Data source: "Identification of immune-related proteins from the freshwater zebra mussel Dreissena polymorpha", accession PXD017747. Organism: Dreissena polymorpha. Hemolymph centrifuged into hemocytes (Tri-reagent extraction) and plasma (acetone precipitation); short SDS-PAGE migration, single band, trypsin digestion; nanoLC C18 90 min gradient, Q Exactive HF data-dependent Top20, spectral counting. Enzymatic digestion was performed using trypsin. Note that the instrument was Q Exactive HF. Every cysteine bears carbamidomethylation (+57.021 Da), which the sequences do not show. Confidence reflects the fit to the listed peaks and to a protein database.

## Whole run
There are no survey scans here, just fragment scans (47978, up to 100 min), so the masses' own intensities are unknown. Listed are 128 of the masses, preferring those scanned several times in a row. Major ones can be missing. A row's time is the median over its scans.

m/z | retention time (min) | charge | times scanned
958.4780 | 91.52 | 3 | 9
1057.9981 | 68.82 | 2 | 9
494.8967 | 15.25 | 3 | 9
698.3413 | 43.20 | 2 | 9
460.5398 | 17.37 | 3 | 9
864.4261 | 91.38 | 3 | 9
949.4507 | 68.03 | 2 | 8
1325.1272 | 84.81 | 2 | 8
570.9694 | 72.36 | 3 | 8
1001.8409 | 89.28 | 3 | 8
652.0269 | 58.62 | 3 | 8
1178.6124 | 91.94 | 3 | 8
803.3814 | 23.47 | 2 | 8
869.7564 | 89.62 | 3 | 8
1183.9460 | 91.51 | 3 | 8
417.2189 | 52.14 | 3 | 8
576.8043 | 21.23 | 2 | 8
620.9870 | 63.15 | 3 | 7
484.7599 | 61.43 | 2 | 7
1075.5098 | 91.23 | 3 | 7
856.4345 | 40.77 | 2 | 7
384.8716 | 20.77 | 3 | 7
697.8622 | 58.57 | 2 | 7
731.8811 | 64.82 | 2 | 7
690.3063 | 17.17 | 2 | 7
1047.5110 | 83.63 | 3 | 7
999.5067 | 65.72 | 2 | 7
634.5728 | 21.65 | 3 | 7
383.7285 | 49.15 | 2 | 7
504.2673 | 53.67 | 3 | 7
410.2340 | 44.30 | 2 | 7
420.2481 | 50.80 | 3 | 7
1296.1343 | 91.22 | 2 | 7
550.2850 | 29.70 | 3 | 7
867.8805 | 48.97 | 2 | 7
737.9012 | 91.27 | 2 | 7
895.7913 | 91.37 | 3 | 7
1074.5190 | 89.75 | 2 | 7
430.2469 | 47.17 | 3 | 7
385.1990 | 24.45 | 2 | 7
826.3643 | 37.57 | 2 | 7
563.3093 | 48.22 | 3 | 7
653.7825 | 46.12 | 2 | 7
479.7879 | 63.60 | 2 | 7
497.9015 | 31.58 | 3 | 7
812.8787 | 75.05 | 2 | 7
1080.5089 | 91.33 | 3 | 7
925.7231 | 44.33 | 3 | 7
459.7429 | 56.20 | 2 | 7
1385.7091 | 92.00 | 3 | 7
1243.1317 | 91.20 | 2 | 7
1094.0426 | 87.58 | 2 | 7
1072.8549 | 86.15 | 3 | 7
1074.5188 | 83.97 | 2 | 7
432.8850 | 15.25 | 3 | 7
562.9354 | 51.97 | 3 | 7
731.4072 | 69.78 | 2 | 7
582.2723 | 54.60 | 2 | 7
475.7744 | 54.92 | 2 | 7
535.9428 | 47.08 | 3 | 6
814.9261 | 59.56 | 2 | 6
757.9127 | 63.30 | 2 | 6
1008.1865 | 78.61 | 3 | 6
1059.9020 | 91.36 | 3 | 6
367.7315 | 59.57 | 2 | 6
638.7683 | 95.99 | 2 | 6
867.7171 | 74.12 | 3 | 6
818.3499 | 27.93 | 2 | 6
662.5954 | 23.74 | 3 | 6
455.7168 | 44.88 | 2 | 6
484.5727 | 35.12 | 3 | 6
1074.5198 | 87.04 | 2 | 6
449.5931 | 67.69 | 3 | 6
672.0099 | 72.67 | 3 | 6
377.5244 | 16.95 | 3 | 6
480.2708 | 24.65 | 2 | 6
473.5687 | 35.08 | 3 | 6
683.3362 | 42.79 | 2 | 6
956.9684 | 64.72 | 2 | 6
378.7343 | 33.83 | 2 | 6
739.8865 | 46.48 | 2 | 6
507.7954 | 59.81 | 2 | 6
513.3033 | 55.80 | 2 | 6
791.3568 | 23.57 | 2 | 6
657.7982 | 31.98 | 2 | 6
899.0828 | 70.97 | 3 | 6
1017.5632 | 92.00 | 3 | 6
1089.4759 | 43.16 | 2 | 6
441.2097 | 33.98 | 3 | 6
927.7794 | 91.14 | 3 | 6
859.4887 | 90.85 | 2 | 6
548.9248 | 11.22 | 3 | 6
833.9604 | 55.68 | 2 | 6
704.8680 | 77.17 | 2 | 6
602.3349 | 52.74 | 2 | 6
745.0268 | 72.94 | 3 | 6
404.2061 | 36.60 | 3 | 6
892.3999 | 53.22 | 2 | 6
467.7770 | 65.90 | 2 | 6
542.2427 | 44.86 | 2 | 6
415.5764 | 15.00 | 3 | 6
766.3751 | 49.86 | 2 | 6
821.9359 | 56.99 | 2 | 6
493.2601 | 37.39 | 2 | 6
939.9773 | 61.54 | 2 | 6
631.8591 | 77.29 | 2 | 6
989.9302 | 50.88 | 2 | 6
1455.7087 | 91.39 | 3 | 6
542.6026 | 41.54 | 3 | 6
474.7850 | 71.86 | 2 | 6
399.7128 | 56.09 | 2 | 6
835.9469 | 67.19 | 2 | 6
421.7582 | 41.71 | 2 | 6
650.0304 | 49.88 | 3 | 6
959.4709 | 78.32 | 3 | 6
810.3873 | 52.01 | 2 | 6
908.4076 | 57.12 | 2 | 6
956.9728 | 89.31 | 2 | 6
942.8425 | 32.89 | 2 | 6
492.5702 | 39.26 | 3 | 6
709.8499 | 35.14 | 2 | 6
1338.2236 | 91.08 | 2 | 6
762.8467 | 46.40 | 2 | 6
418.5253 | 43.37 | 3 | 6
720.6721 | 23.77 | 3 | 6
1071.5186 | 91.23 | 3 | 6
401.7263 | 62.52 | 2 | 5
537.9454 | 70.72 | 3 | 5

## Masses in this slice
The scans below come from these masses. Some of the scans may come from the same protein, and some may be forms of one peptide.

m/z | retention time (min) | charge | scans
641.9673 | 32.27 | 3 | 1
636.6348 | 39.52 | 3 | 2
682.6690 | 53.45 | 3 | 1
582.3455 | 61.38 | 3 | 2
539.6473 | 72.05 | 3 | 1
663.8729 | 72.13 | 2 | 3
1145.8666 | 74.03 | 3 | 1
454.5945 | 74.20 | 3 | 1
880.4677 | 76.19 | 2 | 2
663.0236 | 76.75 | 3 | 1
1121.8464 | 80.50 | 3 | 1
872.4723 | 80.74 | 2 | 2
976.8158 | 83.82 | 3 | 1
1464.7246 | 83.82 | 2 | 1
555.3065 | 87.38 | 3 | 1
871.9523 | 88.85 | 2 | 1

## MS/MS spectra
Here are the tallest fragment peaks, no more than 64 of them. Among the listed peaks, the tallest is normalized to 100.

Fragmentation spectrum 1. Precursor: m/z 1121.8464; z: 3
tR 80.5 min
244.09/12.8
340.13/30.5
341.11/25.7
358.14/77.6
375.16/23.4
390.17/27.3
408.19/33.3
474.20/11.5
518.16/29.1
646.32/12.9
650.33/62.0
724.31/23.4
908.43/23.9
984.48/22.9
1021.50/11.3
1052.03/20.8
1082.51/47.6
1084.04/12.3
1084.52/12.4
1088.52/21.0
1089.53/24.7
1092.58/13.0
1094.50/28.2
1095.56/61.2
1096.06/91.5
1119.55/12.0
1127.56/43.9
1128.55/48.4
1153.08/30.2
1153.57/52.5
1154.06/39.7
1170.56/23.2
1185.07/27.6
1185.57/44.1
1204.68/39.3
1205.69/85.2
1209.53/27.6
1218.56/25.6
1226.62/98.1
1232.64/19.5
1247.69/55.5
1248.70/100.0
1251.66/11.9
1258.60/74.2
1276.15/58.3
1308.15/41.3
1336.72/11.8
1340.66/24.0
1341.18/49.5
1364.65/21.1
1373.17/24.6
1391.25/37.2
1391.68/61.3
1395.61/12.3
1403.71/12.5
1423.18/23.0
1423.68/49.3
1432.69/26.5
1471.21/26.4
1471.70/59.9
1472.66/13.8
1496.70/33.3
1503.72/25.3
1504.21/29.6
Proposed peptide: NDQCTEVFDSSLSNLRPCFLM[+15.9949]VSPNPYR with an M+1 precursor, very likely
Fragment matches:
b_3-H2O 340.13
b_3-NH3 341.11
b_3 358.14
b_4 518.16
y_5 646.32
y_18++ 1084.04
y_19-CH4SO++ 1095.56
y_19-CH4SO++ M+1 1096.06
y_19++ 1127.56
y_20-CH4SO++ 1153.08
y_20-CH4SO++ M+1 1153.57
y_20++ 1185.07
y_20++ M+1 1185.57
y_21++ 1258.60
y_22-CH4SO++ 1276.15
y_22++ 1308.15
y_24++ 1423.18
y_24++ M+1 1423.68
y_12-CH4SO 1432.69
y_12 1496.70

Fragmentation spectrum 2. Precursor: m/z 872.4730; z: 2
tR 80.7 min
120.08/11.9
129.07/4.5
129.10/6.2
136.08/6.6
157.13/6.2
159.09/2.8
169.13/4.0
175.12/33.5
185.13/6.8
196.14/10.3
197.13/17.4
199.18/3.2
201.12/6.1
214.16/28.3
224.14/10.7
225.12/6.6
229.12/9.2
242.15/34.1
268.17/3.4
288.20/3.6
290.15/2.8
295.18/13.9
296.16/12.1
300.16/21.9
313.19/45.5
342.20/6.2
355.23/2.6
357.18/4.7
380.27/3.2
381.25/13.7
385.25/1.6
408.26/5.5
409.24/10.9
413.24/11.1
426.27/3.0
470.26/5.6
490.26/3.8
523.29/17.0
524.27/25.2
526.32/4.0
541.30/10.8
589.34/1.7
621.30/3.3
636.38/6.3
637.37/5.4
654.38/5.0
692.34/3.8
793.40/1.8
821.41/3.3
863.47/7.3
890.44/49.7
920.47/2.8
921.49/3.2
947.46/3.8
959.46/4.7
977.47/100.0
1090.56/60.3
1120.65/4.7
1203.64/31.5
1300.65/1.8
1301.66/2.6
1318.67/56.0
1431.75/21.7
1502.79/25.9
Proposed peptide: QLAIDLISPTAMTVDR, near certain
Fragment matches:
int(LA-CO) 157.13
y_1 175.12
int(LA) 185.13
int(IS) 201.12
a_2 214.16
b_2-H2O 224.14
b_2-NH3 225.12
int(ID) 229.12
b_2 242.15
y_2 290.15
b_3-H2O 295.18
b_3-NH3 296.16
int(AID) 300.16
b_3 313.19
int(IDL) 342.20
int(SPTA) 357.18
b_4-H2O 408.26
b_4-NH3 409.24
int(LAID) 413.24
b_4 426.27
y_4 490.26
b_5-H2O 523.29
b_5-NH3 524.27
b_5 541.30
y_5 621.30
b_6-H2O 636.38
b_6 654.38
y_6 692.34
parent-H2O++ 863.47
y_8 890.44
y_9-H2O 959.46
y_9 977.47
y_10 1090.56
y_11 1203.64
y_12-H2O 1300.65
y_12-H2O M+1 1301.66
y_12 1318.67
y_13 1431.75
y_14 1502.79

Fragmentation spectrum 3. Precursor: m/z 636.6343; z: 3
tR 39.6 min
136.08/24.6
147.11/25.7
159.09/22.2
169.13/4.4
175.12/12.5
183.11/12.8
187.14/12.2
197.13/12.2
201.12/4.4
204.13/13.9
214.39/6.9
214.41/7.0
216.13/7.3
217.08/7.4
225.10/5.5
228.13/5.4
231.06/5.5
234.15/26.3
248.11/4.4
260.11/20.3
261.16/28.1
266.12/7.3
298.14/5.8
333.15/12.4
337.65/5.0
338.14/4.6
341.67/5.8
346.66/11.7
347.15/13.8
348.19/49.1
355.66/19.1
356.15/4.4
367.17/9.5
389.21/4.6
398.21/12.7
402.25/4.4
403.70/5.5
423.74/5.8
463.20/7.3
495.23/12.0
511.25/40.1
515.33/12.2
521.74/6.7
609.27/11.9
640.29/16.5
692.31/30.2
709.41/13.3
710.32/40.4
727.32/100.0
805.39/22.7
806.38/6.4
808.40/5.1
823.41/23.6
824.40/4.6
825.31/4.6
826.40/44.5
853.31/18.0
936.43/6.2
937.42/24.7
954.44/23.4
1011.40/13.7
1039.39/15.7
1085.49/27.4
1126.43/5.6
Proposed peptide: TQHQNTIMQVSEYSGGK, near certain
Fragment matches:
immonium Y 136.08
y_1 147.11
y_2 204.13
int(SE) 217.08
int(QV) 228.13
b_4++ 248.11
int(MQ) 260.11
y_3 261.16
int(QH) 266.12
b_6-H2O++ 346.66
b_6-NH3++ 347.15
y_4 348.19
b_6++ 355.66
b_3 367.17
b_4 495.23
y_5 511.25
b_5 609.27
y_6 640.29
b_6-H2O 692.31
b_6 710.32
y_7 727.32
b_7-H2O 805.39
b_7-NH3 806.38
b_7 823.41
y_8 826.40
b_8-H2O 936.43
b_8-NH3 937.42
b_8 954.44
y_10 1085.49

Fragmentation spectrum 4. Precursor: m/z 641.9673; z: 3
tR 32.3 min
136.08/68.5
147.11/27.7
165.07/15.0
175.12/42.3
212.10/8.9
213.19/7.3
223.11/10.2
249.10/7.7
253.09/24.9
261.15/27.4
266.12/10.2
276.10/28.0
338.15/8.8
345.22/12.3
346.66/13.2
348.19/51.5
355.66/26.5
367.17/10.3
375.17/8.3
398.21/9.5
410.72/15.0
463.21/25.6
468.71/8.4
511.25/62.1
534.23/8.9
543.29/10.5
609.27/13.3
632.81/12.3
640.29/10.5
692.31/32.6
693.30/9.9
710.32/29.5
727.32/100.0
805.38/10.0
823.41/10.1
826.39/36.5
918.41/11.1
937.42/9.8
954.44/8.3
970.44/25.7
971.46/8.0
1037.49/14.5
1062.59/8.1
Against scan 3, the neutral mass is about 16.00 Da heavier. Recurring here: that scan's b_7, y_1, y_3, y_4, y_5, y_6, y_7 and y_8. Moved by the same mass: scan 3's b_8 to 970.44.
Proposed peptide: TQHQNTIM[+15.9949]QVSEYSGGK, near certain
Fragment matches:
immonium Y 136.08
y_1 147.11
b_2-H2O 212.10
y_3 261.15
int(QH) 266.12
int(M[+15.9949]Q) 276.10
b_6-H2O++ 346.66
y_4 348.19
b_6++ 355.66
b_3 367.17
int(M[+15.9949]QV) 375.17
y_5 511.25
b_5 609.27
y_6 640.29
b_6-H2O 692.31
b_6-NH3 693.30
b_6 710.32
y_7 727.32
b_7-H2O 805.38
b_7 823.41
y_8 826.39
y_9-NH3 937.42
b_8 970.44
y_10-CH4SO 1037.49

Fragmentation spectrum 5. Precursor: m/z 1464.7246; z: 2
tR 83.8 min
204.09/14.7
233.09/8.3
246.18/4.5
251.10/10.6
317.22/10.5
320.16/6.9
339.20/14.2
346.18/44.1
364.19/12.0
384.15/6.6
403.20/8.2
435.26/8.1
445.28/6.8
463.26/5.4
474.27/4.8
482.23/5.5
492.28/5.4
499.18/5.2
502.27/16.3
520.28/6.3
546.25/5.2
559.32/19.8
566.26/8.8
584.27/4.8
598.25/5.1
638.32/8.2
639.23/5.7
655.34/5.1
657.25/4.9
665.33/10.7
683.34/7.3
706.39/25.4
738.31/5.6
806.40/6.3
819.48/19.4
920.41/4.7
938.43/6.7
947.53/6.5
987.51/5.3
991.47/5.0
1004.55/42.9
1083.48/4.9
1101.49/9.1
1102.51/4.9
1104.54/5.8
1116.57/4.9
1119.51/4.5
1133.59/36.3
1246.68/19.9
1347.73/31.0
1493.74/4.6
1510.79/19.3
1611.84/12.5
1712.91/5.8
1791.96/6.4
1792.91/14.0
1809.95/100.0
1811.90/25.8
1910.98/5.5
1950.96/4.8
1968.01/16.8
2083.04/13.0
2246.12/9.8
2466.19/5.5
Proposed peptide: YSLVGYYDGTPTTYTIEGQLFNQAVK, near certain
Fragment matches:
b_2-H2O 233.09
y_2 246.18
b_2 251.10
y_3 317.22
int(VGY) 320.16
b_3-H2O 346.18
b_3 364.19
int(GYY) 384.15
y_4 445.28
b_4 463.26
a_5 492.28
int(GYYD) 499.18
b_5-H2O 502.27
b_5 520.28
y_5 559.32
a_6 655.34
b_6-H2O 665.33
b_6 683.34
y_6 706.39
y_7 819.48
y_8 947.53
y_9 1004.55
b_10-H2O 1101.49
y_10-NH3 1116.57
b_10 1119.51
y_10 1133.59
y_11 1246.68
y_12 1347.73
y_13 1510.79
y_14 1611.84
y_16-NH3 1792.91
y_16 1809.95
y_17 1910.98
y_18-NH3 1950.96
y_18 1968.01
y_19 2083.04
y_20 2246.12
y_22 2466.19

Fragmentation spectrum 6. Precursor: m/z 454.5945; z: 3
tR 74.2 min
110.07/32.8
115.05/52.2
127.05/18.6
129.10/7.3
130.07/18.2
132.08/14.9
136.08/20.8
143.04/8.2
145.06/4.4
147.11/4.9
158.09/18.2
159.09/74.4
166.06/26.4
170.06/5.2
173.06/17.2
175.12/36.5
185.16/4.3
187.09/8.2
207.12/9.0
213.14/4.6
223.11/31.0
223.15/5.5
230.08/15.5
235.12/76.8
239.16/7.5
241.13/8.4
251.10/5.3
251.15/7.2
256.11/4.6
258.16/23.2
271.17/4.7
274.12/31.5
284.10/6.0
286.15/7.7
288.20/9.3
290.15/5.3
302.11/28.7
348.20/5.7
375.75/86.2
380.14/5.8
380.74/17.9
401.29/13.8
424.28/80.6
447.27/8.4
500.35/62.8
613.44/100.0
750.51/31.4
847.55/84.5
Proposed peptide: GGDWVPHLVILR, near certain
Fragment matches:
immonium H 110.07
b_2 115.05
int(GD-CO) 145.06
y_1-NH3 158.09
immonium W 159.09
int(GD) 173.06
y_1 175.12
int(PH-CO) 207.12
int(HL-CO) 223.15
b_3 230.08
int(PH) 235.12
int(HL) 251.15
int(WV-CO) 258.16
y_2-NH3 271.17
int(DW-CO) 274.12
int(WV) 286.15
y_2 288.20
int(DW) 302.11
int(PHL) 348.20
y_6++ 375.75
y_3 401.29
y_7++ 424.28
int(VPHL) 447.27
y_4 500.35
y_5 613.44
y_7 847.55

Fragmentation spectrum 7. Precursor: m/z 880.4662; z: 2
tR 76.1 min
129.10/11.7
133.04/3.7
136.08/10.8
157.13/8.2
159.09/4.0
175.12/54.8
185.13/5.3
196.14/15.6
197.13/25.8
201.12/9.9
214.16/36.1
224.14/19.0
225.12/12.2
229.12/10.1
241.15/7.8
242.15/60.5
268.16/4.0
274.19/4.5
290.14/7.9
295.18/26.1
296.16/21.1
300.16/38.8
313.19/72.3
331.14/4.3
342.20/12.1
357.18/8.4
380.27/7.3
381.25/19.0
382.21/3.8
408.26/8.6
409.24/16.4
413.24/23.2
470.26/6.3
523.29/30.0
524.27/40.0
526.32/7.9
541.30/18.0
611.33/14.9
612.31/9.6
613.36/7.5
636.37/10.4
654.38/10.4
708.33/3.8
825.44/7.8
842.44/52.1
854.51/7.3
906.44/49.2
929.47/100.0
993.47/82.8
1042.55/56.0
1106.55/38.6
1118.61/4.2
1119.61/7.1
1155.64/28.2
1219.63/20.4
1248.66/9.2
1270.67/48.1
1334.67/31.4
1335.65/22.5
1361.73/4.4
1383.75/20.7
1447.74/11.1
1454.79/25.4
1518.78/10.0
Compared with scan 2, this peptide measures about 15.99 Da heavier. The peaks in common include scan 2's b_2, b_3, b_5, b_6, y_1 and y_2. Shifted by that mass: that scan's y_6 to 708.33, y_8 to 906.44, y_9 to 993.47, y_10 to 1106.55, y_11 to 1219.63.
Proposed peptide: QLAIDLISPTAM[+15.9949]TVDR, near certain
Fragment matches:
int(LA-CO) 157.13
y_1 175.12
int(LA) 185.13
int(IS) 201.12
a_2 214.16
b_2-H2O 224.14
b_2-NH3 225.12
int(ID) 229.12
b_2 242.15
y_2 290.14
b_3-H2O 295.18
b_3-NH3 296.16
int(AID) 300.16
b_3 313.19
int(IDL) 342.20
int(SPTA) 357.18
b_4-H2O 408.26
b_4-NH3 409.24
int(LAID) 413.24
b_5-H2O 523.29
b_5-NH3 524.27
b_5 541.30
b_6-H2O 636.37
b_6 654.38
y_6 708.33
y_8-CH4SO 842.44
b_8 854.51
y_8 906.44
y_9-CH4SO 929.47
y_9 993.47
y_10-CH4SO 1042.55
y_10 1106.55
y_11-CH4SO 1155.64
y_11 1219.63
b_12 1270.67
y_12 1334.67
y_13-CH4SO 1383.75
y_13 1447.74
y_14-CH4SO 1454.79
y_14 1518.78

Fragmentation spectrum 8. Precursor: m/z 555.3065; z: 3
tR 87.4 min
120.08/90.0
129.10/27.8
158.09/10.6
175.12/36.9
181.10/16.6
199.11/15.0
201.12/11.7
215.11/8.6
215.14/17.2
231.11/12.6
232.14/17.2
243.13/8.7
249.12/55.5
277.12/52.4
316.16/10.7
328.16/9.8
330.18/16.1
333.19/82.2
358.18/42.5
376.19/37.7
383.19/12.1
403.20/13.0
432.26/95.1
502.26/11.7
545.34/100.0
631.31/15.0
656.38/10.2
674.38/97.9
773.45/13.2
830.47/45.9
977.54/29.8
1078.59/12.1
Proposed peptide: EFVLPTFGVEIVTGR, near certain
Fragment matches:
immonium F 120.08
y_1-NH3 158.09
y_1 175.12
int(PT-H2O) 181.10
int(PT) 199.11
int(VT) 201.12
y_2-NH3 215.11
int(EI-CO) 215.14
y_2 232.14
int(EI) 243.13
a_2 249.12
b_2 277.12
y_3-NH3 316.16
y_3 333.19
b_3-H2O 358.18
b_3 376.19
int(PTFG) 403.20
y_4 432.26
int(PTFGV) 502.26
y_5 545.34
int(PTFGVE) 631.31
y_6-H2O 656.38
y_6 674.38
y_7 773.45
y_8 830.47
y_9 977.54
y_10 1078.59

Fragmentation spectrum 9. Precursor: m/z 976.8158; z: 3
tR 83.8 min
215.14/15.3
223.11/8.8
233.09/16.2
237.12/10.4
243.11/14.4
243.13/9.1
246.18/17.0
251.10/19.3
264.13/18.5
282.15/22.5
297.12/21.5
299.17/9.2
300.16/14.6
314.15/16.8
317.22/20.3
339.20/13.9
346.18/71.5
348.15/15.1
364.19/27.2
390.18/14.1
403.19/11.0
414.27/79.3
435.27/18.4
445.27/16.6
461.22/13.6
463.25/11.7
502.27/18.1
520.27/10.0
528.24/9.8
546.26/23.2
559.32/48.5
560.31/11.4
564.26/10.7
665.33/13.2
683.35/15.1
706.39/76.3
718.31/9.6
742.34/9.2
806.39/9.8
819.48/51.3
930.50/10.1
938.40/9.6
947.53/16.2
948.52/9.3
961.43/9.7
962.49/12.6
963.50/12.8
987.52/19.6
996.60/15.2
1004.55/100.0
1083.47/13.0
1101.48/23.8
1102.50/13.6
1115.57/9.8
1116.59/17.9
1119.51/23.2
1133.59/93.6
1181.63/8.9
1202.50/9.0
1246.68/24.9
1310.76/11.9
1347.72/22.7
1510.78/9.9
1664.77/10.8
The same neutral mass as scan 5, at another charge and at about the same time. The peaks in common include that scan's y_6, y_7, y_8, y_9, y_10, y_11, y_12 and y_13.
Proposed peptide: YSLVGYYDGTPTTYTIEGQLFNQAVK, near certain
Fragment matches:
int(TI) 215.14
a_2 223.11
b_2-H2O 233.09
int(NQ) 243.11
int(IE) 243.13
y_2 246.18
b_2 251.10
int(TPT-H2O) 282.15
int(GQL) 299.17
int(TPT) 300.16
int(NQA) 314.15
y_3 317.22
b_3-H2O 346.18
b_3 364.19
int(FNQ) 390.18
y_4 445.27
int(FNQA) 461.22
b_4 463.25
b_5-H2O 502.27
b_5 520.27
y_5 559.32
int(PTTYT) 564.26
b_6-H2O 665.33
b_6 683.35
y_6 706.39
y_7 819.48
y_8-NH3 930.50
y_8 947.53
b_8 961.43
y_9-NH3 987.52
y_9 1004.55
b_10-H2O 1101.48
y_10-H2O 1115.57
b_10 1119.51
y_10 1133.59
y_11 1246.68
y_12 1347.72
y_13 1510.78
b_15-H2O 1664.77

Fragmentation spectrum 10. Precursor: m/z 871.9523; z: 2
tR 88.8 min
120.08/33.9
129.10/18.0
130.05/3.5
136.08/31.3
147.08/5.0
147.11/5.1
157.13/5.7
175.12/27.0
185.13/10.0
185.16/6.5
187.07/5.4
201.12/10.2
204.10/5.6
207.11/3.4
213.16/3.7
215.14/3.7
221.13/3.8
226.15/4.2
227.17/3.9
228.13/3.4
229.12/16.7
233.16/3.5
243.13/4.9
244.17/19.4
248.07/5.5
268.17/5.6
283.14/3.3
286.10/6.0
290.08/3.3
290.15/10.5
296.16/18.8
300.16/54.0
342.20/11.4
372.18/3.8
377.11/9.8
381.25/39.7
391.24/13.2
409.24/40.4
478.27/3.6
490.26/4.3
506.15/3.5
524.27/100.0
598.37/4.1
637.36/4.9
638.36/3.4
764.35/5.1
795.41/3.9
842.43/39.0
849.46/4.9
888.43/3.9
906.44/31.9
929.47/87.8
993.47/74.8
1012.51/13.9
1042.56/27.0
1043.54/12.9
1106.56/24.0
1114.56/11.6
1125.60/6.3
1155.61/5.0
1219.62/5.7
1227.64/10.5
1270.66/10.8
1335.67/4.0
Relative to scan 7, the neutral mass is about 17.03 Da lighter. Recurring here: that scan's y_1, y_2, y_8, y_9, y_10 and y_11. Shifted by that mass: scan 7's b_3 to 296.16, b_5 to 524.27, b_6 to 637.36.
Proposed peptide: [-17.0265]-QLAIDLISPTAM[+15.9949]TVDR, near certain
Fragment matches:
y_1 175.12
b_2-H2O 207.11
a_3 268.17
y_2 290.15
b_3 296.16
int(AID) 300.16
int(IDL) 342.20
a_4 381.25
b_4-H2O 391.24
b_4 409.24
y_4 490.26
b_5 524.27
b_6 637.36
y_8-CH4SO 842.43
y_8-H2O 888.43
y_8 906.44
y_9-CH4SO 929.47
y_9 993.47
y_10-CH4SO 1042.56
y_10 1106.56
y_11 1219.62
Looks chimeric with: SCEELLYIMDVFPK/2 at m/z 872.42, with y_1 147.11, y_2 244.17, b_2 248.07, b_3 377.11, b_4 506.15, y_7 849.46, y_8 1012.51, y_9 1125.60

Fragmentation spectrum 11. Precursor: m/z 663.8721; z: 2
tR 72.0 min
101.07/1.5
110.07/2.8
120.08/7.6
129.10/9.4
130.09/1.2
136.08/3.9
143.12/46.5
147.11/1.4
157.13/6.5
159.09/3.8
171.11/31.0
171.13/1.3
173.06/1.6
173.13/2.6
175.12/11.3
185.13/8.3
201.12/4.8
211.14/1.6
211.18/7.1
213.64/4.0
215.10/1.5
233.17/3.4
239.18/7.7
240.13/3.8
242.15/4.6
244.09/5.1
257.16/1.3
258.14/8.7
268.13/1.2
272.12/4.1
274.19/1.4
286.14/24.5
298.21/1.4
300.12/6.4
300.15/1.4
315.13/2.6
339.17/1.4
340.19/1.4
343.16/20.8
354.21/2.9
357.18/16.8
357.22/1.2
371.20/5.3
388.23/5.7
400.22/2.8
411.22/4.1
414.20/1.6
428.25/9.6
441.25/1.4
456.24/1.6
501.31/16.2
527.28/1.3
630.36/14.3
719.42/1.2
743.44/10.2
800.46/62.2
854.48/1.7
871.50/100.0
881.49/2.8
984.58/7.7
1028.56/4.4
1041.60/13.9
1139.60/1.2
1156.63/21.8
Proposed peptide: AVDGIAGLEINVR, near certain
Fragment matches:
a_2 143.12
int(IA-CO) 157.13
b_2 171.11
int(DG) 173.06
y_1 175.12
int(IA) 185.13
int(VD) 215.10
int(GIA) 242.15
y_2-NH3 257.16
a_3 258.14
b_3-H2O 268.13
int(VDG) 272.12
y_2 274.19
b_3 286.14
int(GLE) 300.15
int(EIN-H2O) 339.17
b_4 343.16
int(EIN) 357.18
y_3-NH3 371.20
y_3 388.23
a_5 428.25
b_5 456.24
y_4 501.31
b_6 527.28
y_5 630.36
y_6 743.44
y_7 800.46
y_8-NH3 854.48
y_8 871.50
y_9 984.58
y_10 1041.60
y_11-NH3 1139.60
y_11 1156.63

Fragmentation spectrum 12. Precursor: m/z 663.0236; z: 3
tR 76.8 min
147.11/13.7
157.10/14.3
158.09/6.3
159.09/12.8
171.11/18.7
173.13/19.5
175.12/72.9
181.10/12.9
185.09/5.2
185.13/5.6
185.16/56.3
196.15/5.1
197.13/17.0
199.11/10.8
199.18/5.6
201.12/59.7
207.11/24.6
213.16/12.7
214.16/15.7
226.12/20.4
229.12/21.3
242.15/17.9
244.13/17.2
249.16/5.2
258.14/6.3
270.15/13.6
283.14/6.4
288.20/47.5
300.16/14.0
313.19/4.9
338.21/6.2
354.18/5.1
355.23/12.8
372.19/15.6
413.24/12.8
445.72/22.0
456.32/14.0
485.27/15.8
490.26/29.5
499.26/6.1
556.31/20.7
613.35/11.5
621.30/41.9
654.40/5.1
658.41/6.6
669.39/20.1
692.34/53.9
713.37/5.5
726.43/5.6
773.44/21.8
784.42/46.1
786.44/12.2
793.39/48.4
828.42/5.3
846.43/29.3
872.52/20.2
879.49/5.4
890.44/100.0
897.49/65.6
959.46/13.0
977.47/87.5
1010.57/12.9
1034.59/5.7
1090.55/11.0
Relative to scan 2, the neutral mass is about 243.12 Da heavier. Shared peaks include scan 2's y_1, y_4, y_5, y_6, y_8, y_9 and y_10. Moved by the same mass: that scan's b_2 to 485.27 (b_4 here), b_3 to 556.31 (b_5 here), b_4 to 669.39 (b_6 here), b_5 to 784.42 (b_7 here).
Proposed peptide: DKQLAIDLISPTAMTVDR, near certain
Fragment matches:
int(SP-CO) 157.10
y_1-NH3 158.09
int(PT-CO) 171.11
int(IS-CO) 173.13
y_1 175.12
int(PT-H2O) 181.10
int(SP) 185.09
int(LA) 185.13
int(PT) 199.11
int(IS) 201.12
int(QL-CO) 214.16
b_2-H2O 226.12
int(ID) 229.12
int(QL) 242.15
b_2 244.13
b_5-NH3++ 270.15
int(AID) 300.16
int(QLA) 313.19
b_3-H2O 354.18
b_3 372.19
int(LAID) 413.24
y_8++ 445.72
b_4 485.27
y_4 490.26
b_5 556.31
y_5 621.30
b_6 669.39
y_6 692.34
b_7 784.42
y_7 793.39
b_8-H2O 879.49
y_8 890.44
y_9-H2O 959.46
y_9 977.47
y_10 1090.55

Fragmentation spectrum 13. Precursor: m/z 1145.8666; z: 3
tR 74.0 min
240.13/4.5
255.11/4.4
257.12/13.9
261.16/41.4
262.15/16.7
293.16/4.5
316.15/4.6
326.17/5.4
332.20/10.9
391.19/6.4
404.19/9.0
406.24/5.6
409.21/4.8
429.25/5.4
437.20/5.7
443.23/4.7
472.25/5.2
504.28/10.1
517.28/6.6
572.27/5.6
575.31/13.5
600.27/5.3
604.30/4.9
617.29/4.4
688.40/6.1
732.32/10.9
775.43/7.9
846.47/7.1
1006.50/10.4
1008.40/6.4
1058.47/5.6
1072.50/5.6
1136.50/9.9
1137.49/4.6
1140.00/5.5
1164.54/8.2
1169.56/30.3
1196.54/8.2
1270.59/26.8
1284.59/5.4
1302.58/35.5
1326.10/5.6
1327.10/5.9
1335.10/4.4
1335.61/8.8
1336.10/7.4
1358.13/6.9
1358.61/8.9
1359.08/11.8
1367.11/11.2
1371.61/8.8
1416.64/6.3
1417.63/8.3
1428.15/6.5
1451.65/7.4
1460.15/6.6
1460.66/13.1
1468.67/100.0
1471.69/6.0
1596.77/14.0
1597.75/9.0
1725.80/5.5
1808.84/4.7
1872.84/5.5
Proposed peptide: LFAGQSVEPDLYQDM[+15.9949]EKPSDYCASLALESR, near certain
Fragment matches:
int(AGQ) 257.12
b_2 261.16
y_2 262.15
int(SVE) 316.15
int(VEP) 326.17
b_3 332.20
y_3 391.19
int(FAGQ) 404.19
y_4 504.28
b_5 517.28
y_5 575.31
b_6 604.30
int(PDLYQ) 617.29
y_6 688.40
int(PDLYQD) 732.32
y_7 775.43
y_8 846.47
y_9 1006.50
y_18++ 1058.47
y_19++ 1140.00
y_20-CH4SO++ 1164.54
y_10 1169.56
y_20++ 1196.54
y_22-CH4SO++ 1270.59
y_11 1284.59
y_22++ 1302.58
y_23-CH4SO++ 1335.10
y_23-CH4SO++ M+1 1335.61
y_23-NH3++ 1358.61
y_23++ 1367.11
y_12 1371.61
y_24++ 1416.64
y_25-CH4SO++ 1428.15
y_13-NH3 1451.65
y_25++ 1460.15
y_25++ M+1 1460.66
y_13 1468.67
y_14 1596.77
y_15 1725.80
y_16-CH4SO 1808.84
y_16 1872.84

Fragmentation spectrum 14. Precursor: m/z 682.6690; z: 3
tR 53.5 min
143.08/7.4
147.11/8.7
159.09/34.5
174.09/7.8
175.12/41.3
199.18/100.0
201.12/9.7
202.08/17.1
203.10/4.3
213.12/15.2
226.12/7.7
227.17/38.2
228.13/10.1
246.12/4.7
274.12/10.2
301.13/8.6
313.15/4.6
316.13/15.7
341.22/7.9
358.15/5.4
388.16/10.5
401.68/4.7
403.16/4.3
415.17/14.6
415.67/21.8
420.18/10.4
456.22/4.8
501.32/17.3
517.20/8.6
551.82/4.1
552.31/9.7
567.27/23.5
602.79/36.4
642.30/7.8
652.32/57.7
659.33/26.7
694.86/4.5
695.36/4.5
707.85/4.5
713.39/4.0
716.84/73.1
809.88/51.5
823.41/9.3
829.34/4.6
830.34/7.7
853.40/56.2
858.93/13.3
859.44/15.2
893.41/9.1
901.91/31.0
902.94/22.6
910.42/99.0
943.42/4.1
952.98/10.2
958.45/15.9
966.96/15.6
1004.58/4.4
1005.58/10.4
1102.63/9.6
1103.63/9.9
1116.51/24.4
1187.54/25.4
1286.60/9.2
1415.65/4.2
Proposed peptide: LLNSWEVAGTCRPQMQR, near certain
Fragment matches:
immonium W 159.09
int(NS-CO) 174.09
y_1 175.12
a_2 199.18
int(NS) 202.08
int(PQ) 226.12
b_2 227.17
int(LN) 228.13
int(SW-CO) 246.12
int(SW) 274.12
int(WE) 316.13
b_3 341.22
int(NSW) 388.16
int(SWE) 403.16
int(NSWE) 517.20
y_9++ 567.27
y_10++ 602.79
y_5-NH3 642.30
y_11++ 652.32
y_5 659.33
y_12++ 716.84
y_13++ 809.88
y_14++ 853.40
y_15-NH3++ 901.91
y_15++ 910.42
y_16++ 966.96
y_9-NH3 1116.51
y_10-NH3 1187.54
y_11-NH3 1286.60
y_12-NH3 1415.65

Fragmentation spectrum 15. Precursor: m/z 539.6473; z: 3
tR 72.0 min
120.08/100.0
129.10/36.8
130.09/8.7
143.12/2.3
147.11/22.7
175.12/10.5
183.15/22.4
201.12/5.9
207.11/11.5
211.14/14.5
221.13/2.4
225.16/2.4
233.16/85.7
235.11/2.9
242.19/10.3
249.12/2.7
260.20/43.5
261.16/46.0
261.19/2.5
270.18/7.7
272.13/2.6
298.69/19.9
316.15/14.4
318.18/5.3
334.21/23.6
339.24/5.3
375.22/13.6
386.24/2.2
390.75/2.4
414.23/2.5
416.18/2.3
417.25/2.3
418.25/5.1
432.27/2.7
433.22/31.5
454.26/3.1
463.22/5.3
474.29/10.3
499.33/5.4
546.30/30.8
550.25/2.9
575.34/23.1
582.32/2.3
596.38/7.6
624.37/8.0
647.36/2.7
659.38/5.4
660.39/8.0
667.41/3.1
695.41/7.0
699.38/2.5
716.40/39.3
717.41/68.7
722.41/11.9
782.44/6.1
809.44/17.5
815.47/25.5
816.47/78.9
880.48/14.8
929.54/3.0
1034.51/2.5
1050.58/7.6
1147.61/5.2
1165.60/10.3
Proposed peptide: IPLKDGIASFTVDIK, near certain
Fragment matches:
immonium F 120.08
y_1-H2O 129.10
y_1-NH3 130.09
y_1 147.11
a_2 183.15
b_2 211.14
y_2-H2O 242.19
y_2 260.20
int(TVD) 316.15
int(PLK) 339.24
y_3 375.22
int(LKDG) 414.23
int(PLKD) 454.26
int(FTVD) 463.22
y_4 474.29
y_5 575.34
a_6 596.38
b_6 624.37
y_12++ 647.36
y_6 722.41
y_7 809.44
y_8 880.48
y_10 1050.58
y_11-H2O 1147.61
y_11 1165.60
Looks chimeric with: FLVGILGSNR/2 at m/z 538.32, with y_1 175.12, b_2 261.16, y_4 433.22, y_5 546.30, y_7 716.40, y_8 815.47

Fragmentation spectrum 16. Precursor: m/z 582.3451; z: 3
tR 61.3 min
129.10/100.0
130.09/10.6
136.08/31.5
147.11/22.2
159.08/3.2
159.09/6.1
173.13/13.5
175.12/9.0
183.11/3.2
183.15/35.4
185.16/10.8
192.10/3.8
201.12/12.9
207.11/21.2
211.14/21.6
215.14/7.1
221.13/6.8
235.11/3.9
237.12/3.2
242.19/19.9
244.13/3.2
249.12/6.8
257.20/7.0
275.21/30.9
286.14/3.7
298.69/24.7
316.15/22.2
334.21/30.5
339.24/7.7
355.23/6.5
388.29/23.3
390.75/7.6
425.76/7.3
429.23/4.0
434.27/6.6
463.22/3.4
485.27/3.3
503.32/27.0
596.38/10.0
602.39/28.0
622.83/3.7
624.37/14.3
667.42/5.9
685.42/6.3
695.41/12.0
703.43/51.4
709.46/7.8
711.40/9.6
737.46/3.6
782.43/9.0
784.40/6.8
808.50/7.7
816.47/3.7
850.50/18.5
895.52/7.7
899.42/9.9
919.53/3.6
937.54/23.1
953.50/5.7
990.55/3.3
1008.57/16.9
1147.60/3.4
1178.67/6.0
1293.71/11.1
Compared with scan 15, this peptide measures about 128.09 Da heavier. Recurring here: that scan's b_2, b_6 and y_1. Shifted by that mass: scan 15's y_2 to 388.29 (y_3 here), y_3 to 503.32 (y_4 here), y_4 to 602.39 (y_5 here), y_5 to 703.43 (y_6 here), y_6 to 850.50 (y_7 here).
Proposed peptide: IPLKDGIASFTVDIKK, near certain
Fragment matches:
y_1-H2O 129.10
y_1-NH3 130.09
y_1 147.11
int(AS) 159.08
int(TV-CO) 173.13
int(TV-H2O) 183.11
a_2 183.15
int(TV) 201.12
int(SF-CO) 207.11
b_2 211.14
int(FT-CO) 221.13
int(SF) 235.11
int(LK) 242.19
int(KD) 244.13
int(FT) 249.12
y_2-H2O 257.20
y_2 275.21
int(DGI) 286.14
int(TVD) 316.15
int(PLK) 339.24
y_3 388.29
y_7++ 425.76
int(TVDI) 429.23
int(FTVD) 463.22
y_4 503.32
a_6 596.38
y_5 602.39
b_6 624.37
y_6-H2O 685.42
y_6 703.43
a_7 709.46
y_13++ 711.40
b_7 737.46
b_8 808.50
y_15++ 816.47
y_7 850.50
b_9 895.52
y_8-H2O 919.53
y_8 937.54
y_9-H2O 990.55
y_9 1008.57
y_11 1178.67
y_12 1293.71

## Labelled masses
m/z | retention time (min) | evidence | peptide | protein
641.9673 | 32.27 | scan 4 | TQHQNTIM[+15.9949]QVSEYSGGK | Actin-related protein 2/3 complex subunit (A0A9D4RBN6)
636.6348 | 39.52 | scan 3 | TQHQNTIMQVSEYSGGK | Actin-related protein 2/3 complex subunit (A0A9D4RBN6)
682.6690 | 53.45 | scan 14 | LLNSWEVAGTCRPQMQR | VWFD domain-containing protein (A0A9D4H8U5)
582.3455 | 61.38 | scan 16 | IPLKDGIASFTVDIKK | Macroglobulin domain-containing protein (A0A9D4JVX0)
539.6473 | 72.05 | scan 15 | IPLKDGIASFTVDIK | Macroglobulin domain-containing protein (A0A9D4JVX0)
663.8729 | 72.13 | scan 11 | AVDGIAGLEINVR | Macroglobulin domain-containing protein (A0A9D4JVX0)
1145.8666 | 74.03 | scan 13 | LFAGQSVEPDLYQDM[+15.9949]EKPSDYCASLALESR | VWFD domain-containing protein (A0A9D4H8U5)
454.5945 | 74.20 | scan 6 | GGDWVPHLVILR | Actin-related protein 2/3 complex subunit (A0A9D4RBN6)
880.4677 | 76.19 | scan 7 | QLAIDLISPTAM[+15.9949]TVDR | Macroglobulin domain-containing protein (A0A9D4JVX0)
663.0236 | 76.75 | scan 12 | DKQLAIDLISPTAMTVDR | Macroglobulin domain-containing protein (A0A9D4JVX0)
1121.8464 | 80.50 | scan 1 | NDQCTEVFDSSLSNLRPCFLM[+15.9949]VSPNPYR with an M+1 precursor | VWFD domain-containing protein (A0A9D4H8U5)
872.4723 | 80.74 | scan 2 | QLAIDLISPTAMTVDR | Macroglobulin domain-containing protein (A0A9D4JVX0)
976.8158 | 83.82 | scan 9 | YSLVGYYDGTPTTYTIEGQLFNQAVK | VWFD domain-containing protein (A0A9D4H8U5)
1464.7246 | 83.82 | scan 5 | YSLVGYYDGTPTTYTIEGQLFNQAVK | VWFD domain-containing protein (A0A9D4H8U5)
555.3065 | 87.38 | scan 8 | EFVLPTFGVEIVTGR | Macroglobulin domain-containing protein (A0A9D4JVX0)
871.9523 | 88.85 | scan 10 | [-17.0265]-QLAIDLISPTAM[+15.9949]TVDR | Macroglobulin domain-containing protein (A0A9D4JVX0)

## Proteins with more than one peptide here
- Scans 1, 5, 9, 13 and 14: 4 peptides of VWFD domain-containing protein (DPMN_105036, A0A9D4H8U5). These scans cover residues 1514-1530, 1541-1568, 1669-1694 and 1792-1821 of its 1910 residues.
- Scans 2, 7, 8, 10, 11, 12, 15 and 16: 6 peptides of Macroglobulin domain-containing protein (DPMN_128610, A0A9D4JVX0). These scans cover residues 10-27, 77-91, 114-126 and 143-158 of its 238 residues.
- Scans 3, 4 and 6: 2 peptides of Actin-related protein 2/3 complex subunit (DPMN_024500, A0A9D4RBN6). These scans cover residues 84-95 and 322-338 of its 371 residues.